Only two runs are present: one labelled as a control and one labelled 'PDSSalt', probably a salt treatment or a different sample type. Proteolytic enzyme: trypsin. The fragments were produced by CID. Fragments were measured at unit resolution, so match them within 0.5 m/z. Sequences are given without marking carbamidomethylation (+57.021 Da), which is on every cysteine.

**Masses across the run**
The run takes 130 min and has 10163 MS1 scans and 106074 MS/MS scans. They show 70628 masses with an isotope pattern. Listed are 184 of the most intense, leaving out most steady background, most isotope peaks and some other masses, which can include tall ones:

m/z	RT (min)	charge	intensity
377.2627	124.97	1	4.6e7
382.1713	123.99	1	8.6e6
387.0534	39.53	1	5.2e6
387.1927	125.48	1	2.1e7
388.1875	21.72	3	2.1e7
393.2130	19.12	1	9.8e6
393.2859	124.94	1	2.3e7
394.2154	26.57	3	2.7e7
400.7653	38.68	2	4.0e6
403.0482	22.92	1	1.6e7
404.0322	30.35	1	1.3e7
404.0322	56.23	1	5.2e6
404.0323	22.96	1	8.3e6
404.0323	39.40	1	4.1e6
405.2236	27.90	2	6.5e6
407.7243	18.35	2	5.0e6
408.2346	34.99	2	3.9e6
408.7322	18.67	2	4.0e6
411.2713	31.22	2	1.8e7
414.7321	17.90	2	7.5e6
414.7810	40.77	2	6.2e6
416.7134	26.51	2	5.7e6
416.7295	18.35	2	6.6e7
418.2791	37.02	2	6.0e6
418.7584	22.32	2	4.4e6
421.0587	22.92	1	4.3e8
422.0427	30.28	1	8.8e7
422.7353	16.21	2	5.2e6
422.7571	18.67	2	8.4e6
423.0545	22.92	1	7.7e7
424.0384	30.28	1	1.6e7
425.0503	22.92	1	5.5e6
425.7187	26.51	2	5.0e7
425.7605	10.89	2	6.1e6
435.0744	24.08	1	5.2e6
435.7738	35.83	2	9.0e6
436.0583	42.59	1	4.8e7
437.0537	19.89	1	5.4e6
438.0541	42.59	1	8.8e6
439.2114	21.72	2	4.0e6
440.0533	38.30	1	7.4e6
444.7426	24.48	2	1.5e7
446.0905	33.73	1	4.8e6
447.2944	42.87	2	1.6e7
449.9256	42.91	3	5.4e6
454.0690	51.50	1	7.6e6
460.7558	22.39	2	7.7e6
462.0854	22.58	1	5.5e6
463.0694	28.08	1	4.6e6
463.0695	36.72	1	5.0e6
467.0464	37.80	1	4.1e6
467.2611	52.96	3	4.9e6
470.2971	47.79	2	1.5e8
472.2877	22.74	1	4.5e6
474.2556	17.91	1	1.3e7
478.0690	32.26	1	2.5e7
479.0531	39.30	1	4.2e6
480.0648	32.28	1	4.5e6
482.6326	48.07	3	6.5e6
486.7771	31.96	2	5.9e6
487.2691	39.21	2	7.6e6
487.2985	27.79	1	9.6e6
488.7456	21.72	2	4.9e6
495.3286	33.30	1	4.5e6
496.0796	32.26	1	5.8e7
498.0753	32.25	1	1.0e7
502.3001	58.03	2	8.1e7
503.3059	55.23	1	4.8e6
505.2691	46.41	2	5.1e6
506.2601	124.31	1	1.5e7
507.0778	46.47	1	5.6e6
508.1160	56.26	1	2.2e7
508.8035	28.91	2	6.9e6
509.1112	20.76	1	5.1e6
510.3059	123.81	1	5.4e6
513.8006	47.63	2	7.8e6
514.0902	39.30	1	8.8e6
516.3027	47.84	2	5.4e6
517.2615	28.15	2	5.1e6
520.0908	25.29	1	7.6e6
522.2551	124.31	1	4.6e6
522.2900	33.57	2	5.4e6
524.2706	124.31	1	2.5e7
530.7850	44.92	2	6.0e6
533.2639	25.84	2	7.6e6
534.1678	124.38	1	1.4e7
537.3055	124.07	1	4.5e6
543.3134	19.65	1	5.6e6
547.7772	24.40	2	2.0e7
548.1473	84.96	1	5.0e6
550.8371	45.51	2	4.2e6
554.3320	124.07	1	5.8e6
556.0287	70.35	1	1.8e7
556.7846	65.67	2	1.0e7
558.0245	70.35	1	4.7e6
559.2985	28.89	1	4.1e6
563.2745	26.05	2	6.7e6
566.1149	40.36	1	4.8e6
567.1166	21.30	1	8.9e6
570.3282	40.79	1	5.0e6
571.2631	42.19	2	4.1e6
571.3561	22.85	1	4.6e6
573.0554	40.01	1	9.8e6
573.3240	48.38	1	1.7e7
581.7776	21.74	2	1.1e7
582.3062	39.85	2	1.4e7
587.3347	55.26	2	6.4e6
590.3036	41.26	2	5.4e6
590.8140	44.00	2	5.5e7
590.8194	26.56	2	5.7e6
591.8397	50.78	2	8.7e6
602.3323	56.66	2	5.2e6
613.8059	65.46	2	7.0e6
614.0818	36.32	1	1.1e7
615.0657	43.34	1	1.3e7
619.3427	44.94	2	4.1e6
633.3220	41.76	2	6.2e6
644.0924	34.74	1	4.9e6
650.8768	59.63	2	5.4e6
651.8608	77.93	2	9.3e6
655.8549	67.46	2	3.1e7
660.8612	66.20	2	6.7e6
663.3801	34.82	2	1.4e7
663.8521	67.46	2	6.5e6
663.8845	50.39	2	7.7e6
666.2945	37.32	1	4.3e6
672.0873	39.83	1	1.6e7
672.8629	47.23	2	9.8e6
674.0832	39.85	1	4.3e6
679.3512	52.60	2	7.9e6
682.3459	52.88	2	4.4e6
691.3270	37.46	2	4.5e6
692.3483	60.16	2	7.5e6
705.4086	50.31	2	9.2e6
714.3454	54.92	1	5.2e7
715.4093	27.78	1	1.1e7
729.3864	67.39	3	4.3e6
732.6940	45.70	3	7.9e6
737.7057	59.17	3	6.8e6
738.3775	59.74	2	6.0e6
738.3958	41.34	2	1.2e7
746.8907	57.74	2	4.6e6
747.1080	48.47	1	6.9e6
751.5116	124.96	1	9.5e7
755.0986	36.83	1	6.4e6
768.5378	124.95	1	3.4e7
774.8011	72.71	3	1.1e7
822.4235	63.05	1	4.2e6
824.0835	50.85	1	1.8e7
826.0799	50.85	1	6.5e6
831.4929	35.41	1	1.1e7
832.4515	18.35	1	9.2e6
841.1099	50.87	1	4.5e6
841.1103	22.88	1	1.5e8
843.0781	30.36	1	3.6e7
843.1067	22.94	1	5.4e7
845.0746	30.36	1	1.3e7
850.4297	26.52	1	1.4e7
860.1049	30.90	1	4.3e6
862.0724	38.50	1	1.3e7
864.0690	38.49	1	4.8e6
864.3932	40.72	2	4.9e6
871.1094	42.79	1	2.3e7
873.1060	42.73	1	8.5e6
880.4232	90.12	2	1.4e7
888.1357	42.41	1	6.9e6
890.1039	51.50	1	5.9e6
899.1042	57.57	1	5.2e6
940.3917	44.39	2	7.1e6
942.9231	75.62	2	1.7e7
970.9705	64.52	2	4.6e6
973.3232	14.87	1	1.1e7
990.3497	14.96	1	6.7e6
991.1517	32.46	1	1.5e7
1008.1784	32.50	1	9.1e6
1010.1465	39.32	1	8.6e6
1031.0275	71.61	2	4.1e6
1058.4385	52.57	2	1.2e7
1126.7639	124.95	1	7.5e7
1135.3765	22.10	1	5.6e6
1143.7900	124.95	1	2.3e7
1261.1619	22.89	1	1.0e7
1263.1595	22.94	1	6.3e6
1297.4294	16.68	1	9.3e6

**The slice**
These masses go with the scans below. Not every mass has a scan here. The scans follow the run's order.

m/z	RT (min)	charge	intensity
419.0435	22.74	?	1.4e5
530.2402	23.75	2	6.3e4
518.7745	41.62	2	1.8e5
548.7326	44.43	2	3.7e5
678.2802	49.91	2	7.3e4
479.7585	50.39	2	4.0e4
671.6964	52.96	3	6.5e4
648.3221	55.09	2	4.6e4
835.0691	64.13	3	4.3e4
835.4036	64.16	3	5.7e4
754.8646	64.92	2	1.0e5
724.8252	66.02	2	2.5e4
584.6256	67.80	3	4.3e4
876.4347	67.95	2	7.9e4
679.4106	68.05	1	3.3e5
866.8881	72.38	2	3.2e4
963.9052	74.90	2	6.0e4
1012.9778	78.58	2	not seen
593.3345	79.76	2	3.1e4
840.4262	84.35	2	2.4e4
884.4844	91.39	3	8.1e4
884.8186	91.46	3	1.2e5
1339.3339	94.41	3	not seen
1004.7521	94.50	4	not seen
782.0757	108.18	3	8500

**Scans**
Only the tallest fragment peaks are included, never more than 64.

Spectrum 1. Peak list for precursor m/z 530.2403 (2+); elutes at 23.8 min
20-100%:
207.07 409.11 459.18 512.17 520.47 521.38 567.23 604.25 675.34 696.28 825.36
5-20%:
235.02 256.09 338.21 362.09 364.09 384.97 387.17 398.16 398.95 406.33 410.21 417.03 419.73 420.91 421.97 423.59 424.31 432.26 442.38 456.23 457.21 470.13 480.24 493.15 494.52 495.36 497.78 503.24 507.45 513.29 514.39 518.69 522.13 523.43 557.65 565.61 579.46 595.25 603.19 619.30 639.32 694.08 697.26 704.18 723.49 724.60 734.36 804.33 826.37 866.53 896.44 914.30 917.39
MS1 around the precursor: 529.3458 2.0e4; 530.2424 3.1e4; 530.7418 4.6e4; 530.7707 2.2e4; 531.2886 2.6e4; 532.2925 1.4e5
Match: YAEESAAYR
Certainty: very high, 99%
Peak identities:
  521.38 parent-H2O 2+
  825.36 y7
  567.23 y5
  696.28 y6
  207.07 a2
  409.11 y3
  235.02 b2
  826.37 y7 isotope
  480.24 y4
  896.44 y8
  493.15 b4
  697.26 y6 isotope
  410.21 y3 isotope
  364.09 b3
  338.21 y2
  704.18 b7-H2O

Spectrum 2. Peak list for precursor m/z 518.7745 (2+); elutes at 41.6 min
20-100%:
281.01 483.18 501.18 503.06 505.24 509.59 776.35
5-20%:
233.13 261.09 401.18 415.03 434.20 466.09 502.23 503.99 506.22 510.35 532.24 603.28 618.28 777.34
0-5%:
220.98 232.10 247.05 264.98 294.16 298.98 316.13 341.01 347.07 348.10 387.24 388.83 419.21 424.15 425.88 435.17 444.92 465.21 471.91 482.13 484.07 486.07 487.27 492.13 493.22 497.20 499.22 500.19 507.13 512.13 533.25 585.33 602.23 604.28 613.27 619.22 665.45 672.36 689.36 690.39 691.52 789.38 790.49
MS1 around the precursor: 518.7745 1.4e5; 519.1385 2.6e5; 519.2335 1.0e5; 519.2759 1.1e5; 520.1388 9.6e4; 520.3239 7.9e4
Match: FLSALASN(deam)GR
Certainty: high, 90%
Peak identities:
  776.35 y8
  509.59 parent-H2O 2+
  505.24 y5
  434.20 y4
  233.13 a2
  261.09 b2
  777.34 y8 isotope
  618.28 y6
  603.28 b6
  401.18 b4-H2O
  532.24 b5
  506.22 y5 isotope
  690.39 b7
  689.36 y7
  419.21 b4
  347.07 y3
  487.27 y5-H2O
  232.10 y2
  619.22 y6 isotope
  585.33 b6-H2O
  533.25 b5 isotope
  604.28 b6 isotope
  435.17 y4 isotope

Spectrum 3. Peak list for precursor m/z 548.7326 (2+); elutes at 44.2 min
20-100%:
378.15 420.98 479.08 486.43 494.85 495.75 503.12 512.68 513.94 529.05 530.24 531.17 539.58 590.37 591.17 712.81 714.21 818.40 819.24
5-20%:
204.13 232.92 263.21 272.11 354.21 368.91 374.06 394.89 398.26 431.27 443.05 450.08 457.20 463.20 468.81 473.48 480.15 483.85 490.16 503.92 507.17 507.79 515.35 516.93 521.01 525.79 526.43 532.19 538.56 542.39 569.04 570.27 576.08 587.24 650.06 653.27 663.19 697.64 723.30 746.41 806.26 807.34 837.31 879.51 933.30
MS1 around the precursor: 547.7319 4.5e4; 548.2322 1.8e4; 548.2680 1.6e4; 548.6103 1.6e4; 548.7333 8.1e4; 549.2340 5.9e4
Match: YDDISEHAF
Certainty: moderate, 80%
Peak identities:
  590.37 y5
  539.58 parent-H2O 2+
  818.40 y7
  591.17 y5 isotope
  819.24 y7 isotope
  503.12 y4
  507.17 b4
  723.30 b6
  374.06 y3
  933.30 y8
  503.92 y4 isotope
  490.16 b4-NH3
  457.20 b8-H2O 2+

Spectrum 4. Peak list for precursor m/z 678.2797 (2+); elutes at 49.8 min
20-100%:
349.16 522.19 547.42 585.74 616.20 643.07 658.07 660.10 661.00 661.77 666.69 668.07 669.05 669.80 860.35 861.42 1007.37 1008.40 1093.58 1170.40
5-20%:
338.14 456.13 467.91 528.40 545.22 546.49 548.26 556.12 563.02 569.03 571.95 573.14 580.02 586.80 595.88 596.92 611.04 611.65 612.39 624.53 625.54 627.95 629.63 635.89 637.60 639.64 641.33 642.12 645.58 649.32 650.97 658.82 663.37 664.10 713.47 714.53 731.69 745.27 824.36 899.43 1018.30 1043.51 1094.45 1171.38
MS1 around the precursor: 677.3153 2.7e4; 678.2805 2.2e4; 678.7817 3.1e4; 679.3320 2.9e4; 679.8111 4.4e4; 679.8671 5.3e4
Match: NAYFDEYDYR
Certainty: very high, 99%
Peak identities:
  669.05 parent-H2O 2+
  1007.37 y7
  1170.40 y8
  1008.40 y7 isotope
  349.16 b3
  860.35 y6
  585.74 y8 2+
  616.20 y4
  1171.38 y8 isotope
  1018.30 b8
  745.27 y5
  338.14 y2

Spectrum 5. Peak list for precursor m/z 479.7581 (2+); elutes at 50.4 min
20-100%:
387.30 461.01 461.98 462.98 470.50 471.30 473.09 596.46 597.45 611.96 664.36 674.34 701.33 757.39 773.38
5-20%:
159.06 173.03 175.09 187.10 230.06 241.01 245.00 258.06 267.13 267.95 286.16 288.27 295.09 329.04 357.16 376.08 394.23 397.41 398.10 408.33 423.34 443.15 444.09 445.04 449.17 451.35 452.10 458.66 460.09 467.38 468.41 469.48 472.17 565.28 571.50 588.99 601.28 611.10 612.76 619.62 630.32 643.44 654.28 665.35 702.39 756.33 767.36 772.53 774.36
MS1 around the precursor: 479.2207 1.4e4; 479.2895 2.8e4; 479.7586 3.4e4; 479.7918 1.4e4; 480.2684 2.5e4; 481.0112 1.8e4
Match: WAADNLLR
Certainty: very high, 98%
Peak identities:
  470.50 parent-H2O 2+
  701.33 y6
  444.09 b4
  258.06 b2
  702.39 y6 isotope
  288.27 y2
  329.04 b3
  772.53 y7
  654.28 b6-NH3
  175.09 y1
  767.36 b7-NH3
  630.32 y5
  230.06 a2
  756.33 a7

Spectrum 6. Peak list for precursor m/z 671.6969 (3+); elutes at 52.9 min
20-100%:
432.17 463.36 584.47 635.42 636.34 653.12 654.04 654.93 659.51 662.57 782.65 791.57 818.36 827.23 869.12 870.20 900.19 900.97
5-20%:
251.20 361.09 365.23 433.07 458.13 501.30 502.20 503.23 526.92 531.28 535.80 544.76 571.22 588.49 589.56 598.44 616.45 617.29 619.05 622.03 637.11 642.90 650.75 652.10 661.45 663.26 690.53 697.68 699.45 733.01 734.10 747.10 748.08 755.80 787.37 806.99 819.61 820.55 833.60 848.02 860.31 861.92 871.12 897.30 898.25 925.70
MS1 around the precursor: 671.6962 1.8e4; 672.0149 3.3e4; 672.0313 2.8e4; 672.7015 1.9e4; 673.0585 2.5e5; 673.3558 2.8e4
Match: TITGFQTHTTPVLLAAGER
Certainty: very high, 98%
Peak identities:
  900.19 y17 2+
  827.23 b16 2+
  791.57 b15 2+
  463.36 y9 2+
  432.17 y4
  616.45 y6
  503.23 y5
  642.90 b12 2+
  699.45 b13 2+
  361.09 y3
  544.76 b10 2+

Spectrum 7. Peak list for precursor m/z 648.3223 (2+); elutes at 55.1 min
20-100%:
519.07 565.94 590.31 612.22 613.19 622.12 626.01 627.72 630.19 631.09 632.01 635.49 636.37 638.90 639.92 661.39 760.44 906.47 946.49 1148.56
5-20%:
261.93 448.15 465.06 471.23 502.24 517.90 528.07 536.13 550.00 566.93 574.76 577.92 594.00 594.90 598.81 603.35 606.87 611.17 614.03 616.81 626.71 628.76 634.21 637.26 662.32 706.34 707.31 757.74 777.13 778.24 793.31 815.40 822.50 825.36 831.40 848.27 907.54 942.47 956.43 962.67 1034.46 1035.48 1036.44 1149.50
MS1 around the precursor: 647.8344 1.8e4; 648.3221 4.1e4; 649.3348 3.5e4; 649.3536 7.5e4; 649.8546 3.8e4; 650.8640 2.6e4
Match: WYDAVAAAVSSR
Certainty: very high, 99%
Peak identities:
  638.90 parent-H2O 2+
  661.39 y7
  590.31 y6
  946.49 y10
  760.44 y8
  831.40 y9
  448.15 y4
  1034.46 b10
  502.24 y5-NH3
  706.34 b6
  1035.48 b10 isotope
  662.32 y7 isotope
  536.13 b4

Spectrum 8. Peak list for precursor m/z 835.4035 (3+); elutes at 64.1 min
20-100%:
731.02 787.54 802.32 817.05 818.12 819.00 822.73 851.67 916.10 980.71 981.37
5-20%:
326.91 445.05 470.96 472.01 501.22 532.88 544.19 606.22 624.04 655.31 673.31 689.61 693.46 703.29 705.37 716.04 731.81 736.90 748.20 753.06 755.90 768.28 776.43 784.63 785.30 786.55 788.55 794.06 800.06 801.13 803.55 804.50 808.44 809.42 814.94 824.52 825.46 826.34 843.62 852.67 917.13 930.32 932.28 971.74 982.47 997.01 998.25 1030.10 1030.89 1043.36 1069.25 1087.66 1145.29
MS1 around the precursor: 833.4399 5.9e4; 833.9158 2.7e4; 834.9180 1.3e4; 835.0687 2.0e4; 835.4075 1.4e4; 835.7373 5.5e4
Match: VDDDVEEGAIPSYLLDRDPTQR as its M+1 isotope
Certainty: high, 90%
Peak identities:
  980.71 y17 2+
  851.67 y15 2+
  731.02 y12 2+
  916.10 y16 2+
  787.54 y13 2+
  802.32 b7
  1145.29 y20 2+
  800.06 b15-H2O 2+
  1030.10 y18 2+
  1043.36 b10
  501.22 y4
  930.32 b9
  1087.66 y19 2+
  445.05 b4
  544.19 b5
  673.31 b6
  655.31 b6-H2O

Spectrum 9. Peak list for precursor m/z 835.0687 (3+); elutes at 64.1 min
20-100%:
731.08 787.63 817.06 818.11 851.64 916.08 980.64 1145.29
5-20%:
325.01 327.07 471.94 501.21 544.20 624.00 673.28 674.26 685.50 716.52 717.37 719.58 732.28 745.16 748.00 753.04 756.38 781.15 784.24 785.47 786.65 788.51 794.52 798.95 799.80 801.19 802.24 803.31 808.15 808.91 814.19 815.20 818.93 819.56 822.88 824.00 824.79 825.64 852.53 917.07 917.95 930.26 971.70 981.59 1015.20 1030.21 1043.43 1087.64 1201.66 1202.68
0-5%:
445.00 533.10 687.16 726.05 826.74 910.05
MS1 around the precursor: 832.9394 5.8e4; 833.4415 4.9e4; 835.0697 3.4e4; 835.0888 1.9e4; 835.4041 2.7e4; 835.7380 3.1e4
Match: VDDDVEEGAIPSYLLDRDPTQR
Certainty: very high, 99%
Peak identities:
  980.64 y17 2+
  851.64 y15 2+
  731.08 y12 2+
  787.63 y13 2+
  916.08 y16 2+
  1145.29 y20 2+
  1030.21 y18 2+
  802.24 b7
  784.24 b7-H2O
  501.21 y4
  822.88 y14 2+
  808.91 b15 2+
  930.26 b9
  544.20 b5
  1043.43 b10
  803.31 b7 isotope
  673.28 b6
  1202.68 y21 2+
  1087.64 y19 2+

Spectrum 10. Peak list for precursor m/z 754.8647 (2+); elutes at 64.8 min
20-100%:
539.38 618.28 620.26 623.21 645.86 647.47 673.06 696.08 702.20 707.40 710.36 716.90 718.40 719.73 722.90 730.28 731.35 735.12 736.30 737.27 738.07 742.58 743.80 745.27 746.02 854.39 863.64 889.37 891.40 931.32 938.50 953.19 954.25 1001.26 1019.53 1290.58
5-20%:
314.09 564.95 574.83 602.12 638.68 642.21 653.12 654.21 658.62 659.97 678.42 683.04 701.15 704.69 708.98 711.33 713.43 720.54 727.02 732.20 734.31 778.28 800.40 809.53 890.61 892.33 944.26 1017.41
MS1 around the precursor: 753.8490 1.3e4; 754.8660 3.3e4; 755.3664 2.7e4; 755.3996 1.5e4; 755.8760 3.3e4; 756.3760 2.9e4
Match: FQSSAVSALQEAAEA
Certainty: high, 90%
Peak identities:
  889.37 y9
  620.26 b6
  746.02 parent-H2O 2+
  891.40 b9
  618.28 y6
  1290.58 b13
  731.35 y7
  707.40 b7
  1019.53 b10
  892.33 b9 isotope
  778.28 b8

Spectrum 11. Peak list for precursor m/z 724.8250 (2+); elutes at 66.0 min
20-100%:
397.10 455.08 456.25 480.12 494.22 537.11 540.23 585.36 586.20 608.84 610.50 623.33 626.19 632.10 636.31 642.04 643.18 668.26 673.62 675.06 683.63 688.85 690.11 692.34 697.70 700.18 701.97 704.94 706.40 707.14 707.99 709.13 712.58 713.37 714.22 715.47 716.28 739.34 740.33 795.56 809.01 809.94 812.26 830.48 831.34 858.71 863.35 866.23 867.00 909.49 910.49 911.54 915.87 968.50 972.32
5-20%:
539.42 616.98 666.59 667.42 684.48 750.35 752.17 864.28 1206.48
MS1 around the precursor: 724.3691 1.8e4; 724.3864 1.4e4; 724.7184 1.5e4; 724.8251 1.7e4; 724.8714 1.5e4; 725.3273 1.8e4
Match: ELDDLYCVYMK
Certainty: high, 90%
Peak identities:
  863.35 y6
  540.23 y4
  700.18 y5
  586.20 b5
  455.08 b4-H2O
  864.28 y6 isotope
  1206.48 y9

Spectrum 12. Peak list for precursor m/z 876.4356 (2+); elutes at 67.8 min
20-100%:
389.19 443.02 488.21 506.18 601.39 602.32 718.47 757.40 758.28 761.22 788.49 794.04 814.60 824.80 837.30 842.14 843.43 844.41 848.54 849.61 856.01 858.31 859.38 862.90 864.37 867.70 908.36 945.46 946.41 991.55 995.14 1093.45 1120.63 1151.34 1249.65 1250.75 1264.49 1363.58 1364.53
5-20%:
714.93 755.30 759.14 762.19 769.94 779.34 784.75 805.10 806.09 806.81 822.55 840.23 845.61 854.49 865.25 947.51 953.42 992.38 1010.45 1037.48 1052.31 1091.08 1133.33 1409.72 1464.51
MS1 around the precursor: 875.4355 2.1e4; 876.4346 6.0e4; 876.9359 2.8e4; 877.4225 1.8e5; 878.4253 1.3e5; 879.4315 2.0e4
Match: AAEACEEFSGVLVTLR
Certainty: very high, 99%
Peak identities:
  1363.58 b13
  601.39 y5
  389.19 y3
  1151.34 b11
  867.70 parent-H2O 2+
  844.41 y8
  1264.49 b12
  488.21 y4
  757.40 y7
  908.36 b8
  1364.53 b13 isotope
  602.32 y5 isotope
  761.22 b7
  1120.63 y10
  991.55 y9
  1249.65 y11
  1464.51 b14
  992.38 y9 isotope
  1133.33 b11-H2O
  762.19 b7 isotope
  1052.31 b10
  1409.72 y12

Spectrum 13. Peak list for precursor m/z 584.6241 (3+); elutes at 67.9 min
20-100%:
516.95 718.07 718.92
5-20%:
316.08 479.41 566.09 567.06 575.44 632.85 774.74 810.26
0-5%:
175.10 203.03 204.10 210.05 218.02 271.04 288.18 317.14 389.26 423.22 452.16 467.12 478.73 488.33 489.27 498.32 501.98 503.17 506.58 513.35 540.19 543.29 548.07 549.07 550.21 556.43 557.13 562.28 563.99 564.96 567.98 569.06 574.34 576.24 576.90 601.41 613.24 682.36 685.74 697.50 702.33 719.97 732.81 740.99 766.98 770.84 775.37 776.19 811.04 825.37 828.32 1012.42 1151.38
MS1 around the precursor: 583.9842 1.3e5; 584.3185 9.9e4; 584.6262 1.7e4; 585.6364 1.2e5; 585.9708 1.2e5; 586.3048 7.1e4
Same neutral mass as scan 12, in a different charge state and at about the same time. Recurring here: scan 12's y3, y4 and y5.
Match: AAEACEEFSGVLVTLR
Certainty: high, 90%
Peak identities:
  632.85 b12 2+
  488.33 y4
  732.81 b14 2+
  601.41 y5
  389.26 y3
  489.27 y4 isotope

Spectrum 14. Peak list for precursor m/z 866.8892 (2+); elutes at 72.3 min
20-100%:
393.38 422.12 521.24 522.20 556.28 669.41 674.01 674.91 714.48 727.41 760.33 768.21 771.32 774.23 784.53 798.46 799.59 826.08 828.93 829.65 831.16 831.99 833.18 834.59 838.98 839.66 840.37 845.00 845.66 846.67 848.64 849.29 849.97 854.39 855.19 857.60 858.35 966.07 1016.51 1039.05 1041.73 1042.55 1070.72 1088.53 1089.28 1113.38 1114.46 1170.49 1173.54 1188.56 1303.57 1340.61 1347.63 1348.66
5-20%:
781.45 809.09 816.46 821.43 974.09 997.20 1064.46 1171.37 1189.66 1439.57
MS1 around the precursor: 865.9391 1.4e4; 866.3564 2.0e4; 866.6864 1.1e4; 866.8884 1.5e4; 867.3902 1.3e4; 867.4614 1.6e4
Match: ANDEDGDFAELYVFK
Certainty: very high, 99%
Peak identities:
  831.16 y14 2+
  857.60 parent-H2O 2+
  798.46 y6
  556.28 y4
  1016.51 y8
  1188.56 y10
  669.41 y5
  774.23 y13 2+
  1303.57 y11
  799.59 y6 isotope
  393.38 y3
  1340.61 b12
  1170.49 y10-H2O
  1189.66 y10 isotope
  1439.57 b13
  781.45 y6-NH3
  1064.46 b10
  1171.37 y10-H2O isotope

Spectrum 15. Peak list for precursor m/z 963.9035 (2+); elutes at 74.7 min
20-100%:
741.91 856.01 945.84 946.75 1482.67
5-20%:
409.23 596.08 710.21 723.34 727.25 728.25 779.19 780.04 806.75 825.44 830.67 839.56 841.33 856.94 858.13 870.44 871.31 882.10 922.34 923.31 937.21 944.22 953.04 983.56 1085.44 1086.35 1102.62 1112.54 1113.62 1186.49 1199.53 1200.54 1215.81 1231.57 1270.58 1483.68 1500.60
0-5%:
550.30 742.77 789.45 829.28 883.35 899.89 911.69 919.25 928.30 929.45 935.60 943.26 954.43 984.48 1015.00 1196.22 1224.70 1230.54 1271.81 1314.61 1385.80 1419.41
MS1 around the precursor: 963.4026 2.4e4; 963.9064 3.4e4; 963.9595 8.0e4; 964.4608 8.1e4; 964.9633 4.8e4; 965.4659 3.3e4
Match: TFTFDDNPCDYFQAGK as its M+1 isotope
Certainty: moderate, 80%
Peak identities:
  1085.44 y9
  1199.53 y10
  839.56 y14 2+
  1200.54 y10 isotope
  1086.35 y9 isotope
  841.33 b7
  727.25 b6
  954.43 parent-H2O 2+
  550.30 y5
  1314.61 y11

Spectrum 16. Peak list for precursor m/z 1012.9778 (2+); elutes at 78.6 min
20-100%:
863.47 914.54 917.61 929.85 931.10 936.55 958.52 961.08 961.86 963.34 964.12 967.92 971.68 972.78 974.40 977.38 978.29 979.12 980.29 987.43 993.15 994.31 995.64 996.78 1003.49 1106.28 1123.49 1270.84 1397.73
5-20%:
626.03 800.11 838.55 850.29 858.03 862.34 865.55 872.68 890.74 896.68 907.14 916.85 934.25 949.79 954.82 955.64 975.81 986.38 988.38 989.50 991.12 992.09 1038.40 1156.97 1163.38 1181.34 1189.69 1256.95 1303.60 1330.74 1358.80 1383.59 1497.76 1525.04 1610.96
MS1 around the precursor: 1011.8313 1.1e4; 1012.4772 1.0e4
Match: ENGIEVLYEDPVEAFDGK as its M+1 isotope
Certainty: low, 40%
Peak identities:
  977.38 y9
  1003.49 parent-H2O 2+
  1358.80 b12
  862.34 y8

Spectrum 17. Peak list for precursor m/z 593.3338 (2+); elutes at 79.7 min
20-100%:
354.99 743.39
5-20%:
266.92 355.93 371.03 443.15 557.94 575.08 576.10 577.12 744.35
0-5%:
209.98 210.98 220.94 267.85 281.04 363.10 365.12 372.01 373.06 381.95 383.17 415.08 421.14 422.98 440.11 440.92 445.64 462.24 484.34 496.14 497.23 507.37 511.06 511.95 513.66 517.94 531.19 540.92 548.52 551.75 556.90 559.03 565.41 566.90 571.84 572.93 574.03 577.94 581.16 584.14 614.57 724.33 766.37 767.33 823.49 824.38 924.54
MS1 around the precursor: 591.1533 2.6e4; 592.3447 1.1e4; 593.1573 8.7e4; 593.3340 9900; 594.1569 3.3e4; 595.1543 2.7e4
Match: (pyro)-QIAFPLAVTSR
Certainty: very high, 98%
Peak identities:
  743.39 y7
  443.15 b4
  266.92 y5 2+
  744.35 y7 isotope
  823.49 b8
  363.10 y3
  415.08 a4
  724.33 b7
  824.38 b8 isotope

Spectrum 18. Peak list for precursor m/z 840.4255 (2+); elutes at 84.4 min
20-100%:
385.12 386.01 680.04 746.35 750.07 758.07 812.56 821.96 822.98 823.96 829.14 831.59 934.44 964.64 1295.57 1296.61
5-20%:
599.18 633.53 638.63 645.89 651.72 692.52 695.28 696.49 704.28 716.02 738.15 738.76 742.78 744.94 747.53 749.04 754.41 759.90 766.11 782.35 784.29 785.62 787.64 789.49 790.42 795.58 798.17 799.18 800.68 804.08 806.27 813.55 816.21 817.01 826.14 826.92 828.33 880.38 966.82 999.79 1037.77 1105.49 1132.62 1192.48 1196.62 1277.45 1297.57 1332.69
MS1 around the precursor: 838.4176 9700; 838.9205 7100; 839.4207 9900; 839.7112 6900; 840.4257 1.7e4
Match: GFMVLDGDVFDVPIR
Certainty: high, 90%
Peak identities:
  1295.57 b12
  831.59 parent-H2O 2+
  385.12 y3
  934.44 b9
  1296.61 b12 isotope
  746.35 y6
  1132.62 y10
  1196.62 b11

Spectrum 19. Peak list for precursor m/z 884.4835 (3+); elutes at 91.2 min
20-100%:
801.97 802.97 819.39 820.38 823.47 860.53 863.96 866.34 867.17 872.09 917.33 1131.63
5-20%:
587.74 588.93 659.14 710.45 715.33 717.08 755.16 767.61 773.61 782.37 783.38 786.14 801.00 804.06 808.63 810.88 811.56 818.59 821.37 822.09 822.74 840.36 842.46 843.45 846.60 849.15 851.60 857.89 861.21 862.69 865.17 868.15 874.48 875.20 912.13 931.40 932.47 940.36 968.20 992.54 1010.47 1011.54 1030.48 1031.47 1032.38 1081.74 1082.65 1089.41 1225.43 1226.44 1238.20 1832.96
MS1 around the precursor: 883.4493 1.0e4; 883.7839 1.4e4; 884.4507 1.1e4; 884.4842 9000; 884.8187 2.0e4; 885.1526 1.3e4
Match: ISTPEAQLGLPELTLGVIPGFGGTQR
Certainty: low, 60%
Peak identities:
  819.39 y8
  860.53 b17 2+
  917.33 b18 2+
  801.97 b16-H2O 2+
  820.38 y8 isotope
  823.47 b8-NH3
  840.36 b8
  1010.47 b10
  851.60 b17-H2O 2+
  717.08 b14-H2O 2+
  810.88 b16 2+
  932.47 y9
  1011.54 b10 isotope
  1832.96 b18
  782.37 b15 2+
  992.54 b10-H2O

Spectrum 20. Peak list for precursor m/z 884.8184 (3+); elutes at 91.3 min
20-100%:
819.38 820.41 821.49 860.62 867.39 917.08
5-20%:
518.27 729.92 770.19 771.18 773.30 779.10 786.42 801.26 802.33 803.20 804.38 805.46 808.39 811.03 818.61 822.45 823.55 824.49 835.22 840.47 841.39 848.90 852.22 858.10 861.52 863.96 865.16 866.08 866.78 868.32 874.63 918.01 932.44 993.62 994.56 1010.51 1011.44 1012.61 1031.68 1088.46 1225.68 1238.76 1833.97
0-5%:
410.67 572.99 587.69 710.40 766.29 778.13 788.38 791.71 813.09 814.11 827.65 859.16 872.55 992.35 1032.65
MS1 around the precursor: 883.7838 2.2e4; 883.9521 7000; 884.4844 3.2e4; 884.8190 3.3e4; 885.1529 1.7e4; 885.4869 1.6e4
Match: ISTPEAQLGLPELTLGVIPGFGGTQR as its M+1 isotope
Certainty: high, 90%
Peak identities:
  819.38 y8
  860.62 b17 2+
  917.08 b18 2+
  821.49 y16 2+
  820.41 y8 isotope
  823.55 b8-NH3
  1010.51 b10
  811.03 b16 2+
  932.44 y9
  1011.44 b10 isotope
  773.30 y15 2+ or b15-H2O 2+
  840.47 b8
  518.27 y5
  824.49 b8-NH3 isotope
  1031.68 y10
  1088.46 y11
  710.40 b7-NH3
  1032.65 y10 isotope

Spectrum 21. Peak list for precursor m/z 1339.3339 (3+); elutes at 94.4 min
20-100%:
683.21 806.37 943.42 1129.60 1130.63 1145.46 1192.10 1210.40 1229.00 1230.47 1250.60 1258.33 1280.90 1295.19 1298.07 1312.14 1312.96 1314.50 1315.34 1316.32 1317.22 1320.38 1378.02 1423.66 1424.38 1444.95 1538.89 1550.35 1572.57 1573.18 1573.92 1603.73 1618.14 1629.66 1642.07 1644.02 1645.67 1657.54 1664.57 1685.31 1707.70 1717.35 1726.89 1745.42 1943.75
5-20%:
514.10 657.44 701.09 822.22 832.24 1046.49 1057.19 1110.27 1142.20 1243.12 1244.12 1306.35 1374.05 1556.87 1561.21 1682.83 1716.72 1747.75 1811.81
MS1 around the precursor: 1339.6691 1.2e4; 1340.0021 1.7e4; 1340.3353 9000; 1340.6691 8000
Match: AELAEASSNPEAFLLDALHSSGYSGALANPLIASEASVSR
Certainty: high, 90%
Peak identities:
  1629.66 y32 2+
  1129.60 y11
  1423.66 y28 2+
  1295.19 b26 2+
  1572.57 y31 2+
  1250.60 b25-H2O 2+
  806.37 y8
  1538.89 y16-NH3
  1685.31 b34 2+
  1314.50 y13
  1130.63 y11 isotope
  1716.72 y34 2+
  514.10 b5
  822.22 y17 2+

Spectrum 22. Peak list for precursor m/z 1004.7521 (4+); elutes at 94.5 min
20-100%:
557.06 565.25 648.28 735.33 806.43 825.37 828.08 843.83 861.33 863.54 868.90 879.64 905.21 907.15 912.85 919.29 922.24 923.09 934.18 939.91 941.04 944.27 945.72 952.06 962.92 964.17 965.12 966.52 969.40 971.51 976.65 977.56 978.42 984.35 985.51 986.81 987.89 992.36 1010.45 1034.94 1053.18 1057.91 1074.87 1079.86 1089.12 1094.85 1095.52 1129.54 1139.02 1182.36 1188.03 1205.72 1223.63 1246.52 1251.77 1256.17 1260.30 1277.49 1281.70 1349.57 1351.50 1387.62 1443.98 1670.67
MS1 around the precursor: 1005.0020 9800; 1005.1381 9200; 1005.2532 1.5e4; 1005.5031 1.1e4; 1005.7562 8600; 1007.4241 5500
Match: AELAEASSNPEAFLLDALHSSGYSGALANPLIASEASVSR
Certainty: low, 60%
Peak identities:
  1188.03 b23 2+
  735.33 y7
  919.29 y9
  1351.50 b27 2+
  806.43 y8
  1129.54 y11
  1387.62 b28 2+
  1443.98 b29 2+
  966.52 y20-H2O 2+
  825.37 y25 3+
  648.28 y6

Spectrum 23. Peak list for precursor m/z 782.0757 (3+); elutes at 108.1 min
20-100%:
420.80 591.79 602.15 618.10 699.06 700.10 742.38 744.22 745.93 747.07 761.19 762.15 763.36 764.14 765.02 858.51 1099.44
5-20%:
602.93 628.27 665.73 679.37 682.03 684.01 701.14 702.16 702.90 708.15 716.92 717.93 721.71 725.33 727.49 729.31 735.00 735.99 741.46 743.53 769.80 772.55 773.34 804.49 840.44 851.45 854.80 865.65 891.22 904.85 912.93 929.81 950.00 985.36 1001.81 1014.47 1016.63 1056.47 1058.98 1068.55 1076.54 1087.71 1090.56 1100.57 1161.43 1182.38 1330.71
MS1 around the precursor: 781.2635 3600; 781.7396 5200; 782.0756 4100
Match: VDAGADVIVTQLFYDTDIFLK as its M+1 isotope
Certainty: high, 90%
Peak identities:
  1099.44 b20 2+
  591.79 b12 2+
  858.51 y14 2+
  741.46 b8
  628.27 b7
  665.73 b13 2+
  851.45 y7
  840.44 b9
  1161.43 y9
  1014.47 y8
  804.49 b15 2+

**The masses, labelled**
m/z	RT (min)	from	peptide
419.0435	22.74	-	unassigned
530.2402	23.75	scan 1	YAEESAAYR
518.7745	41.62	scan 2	FLSALASN(deam)GR
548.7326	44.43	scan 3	YDDISEHAF (uncertain)
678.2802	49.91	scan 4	NAYFDEYDYR
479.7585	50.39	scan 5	WAADNLLR
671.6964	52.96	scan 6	TITGFQTHTTPVLLAAGER
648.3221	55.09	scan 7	WYDAVAAAVSSR
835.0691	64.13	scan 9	VDDDVEEGAIPSYLLDRDPTQR
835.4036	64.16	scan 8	VDDDVEEGAIPSYLLDRDPTQR as its M+1 isotope
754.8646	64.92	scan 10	FQSSAVSALQEAAEA
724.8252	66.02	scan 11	ELDDLYCVYMK
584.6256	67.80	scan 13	AAEACEEFSGVLVTLR
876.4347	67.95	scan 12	AAEACEEFSGVLVTLR
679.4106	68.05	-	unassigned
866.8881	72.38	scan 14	ANDEDGDFAELYVFK
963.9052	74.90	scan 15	TFTFDDNPCDYFQAGK as its M+1 isotope (uncertain)
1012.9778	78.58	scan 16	ENGIEVLYEDPVEAFDGK as its M+1 isotope (only a guess)
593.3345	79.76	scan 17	(pyro)-QIAFPLAVTSR
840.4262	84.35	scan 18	GFMVLDGDVFDVPIR
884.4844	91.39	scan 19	ISTPEAQLGLPELTLGVIPGFGGTQR (uncertain)
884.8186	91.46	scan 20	ISTPEAQLGLPELTLGVIPGFGGTQR as its M+1 isotope
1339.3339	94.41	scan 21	AELAEASSNPEAFLLDALHSSGYSGALANPLIASEASVSR
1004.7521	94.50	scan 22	AELAEASSNPEAFLLDALHSSGYSGALANPLIASEASVSR (uncertain)
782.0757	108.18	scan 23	VDAGADVIVTQLFYDTDIFLK as its M+1 isotope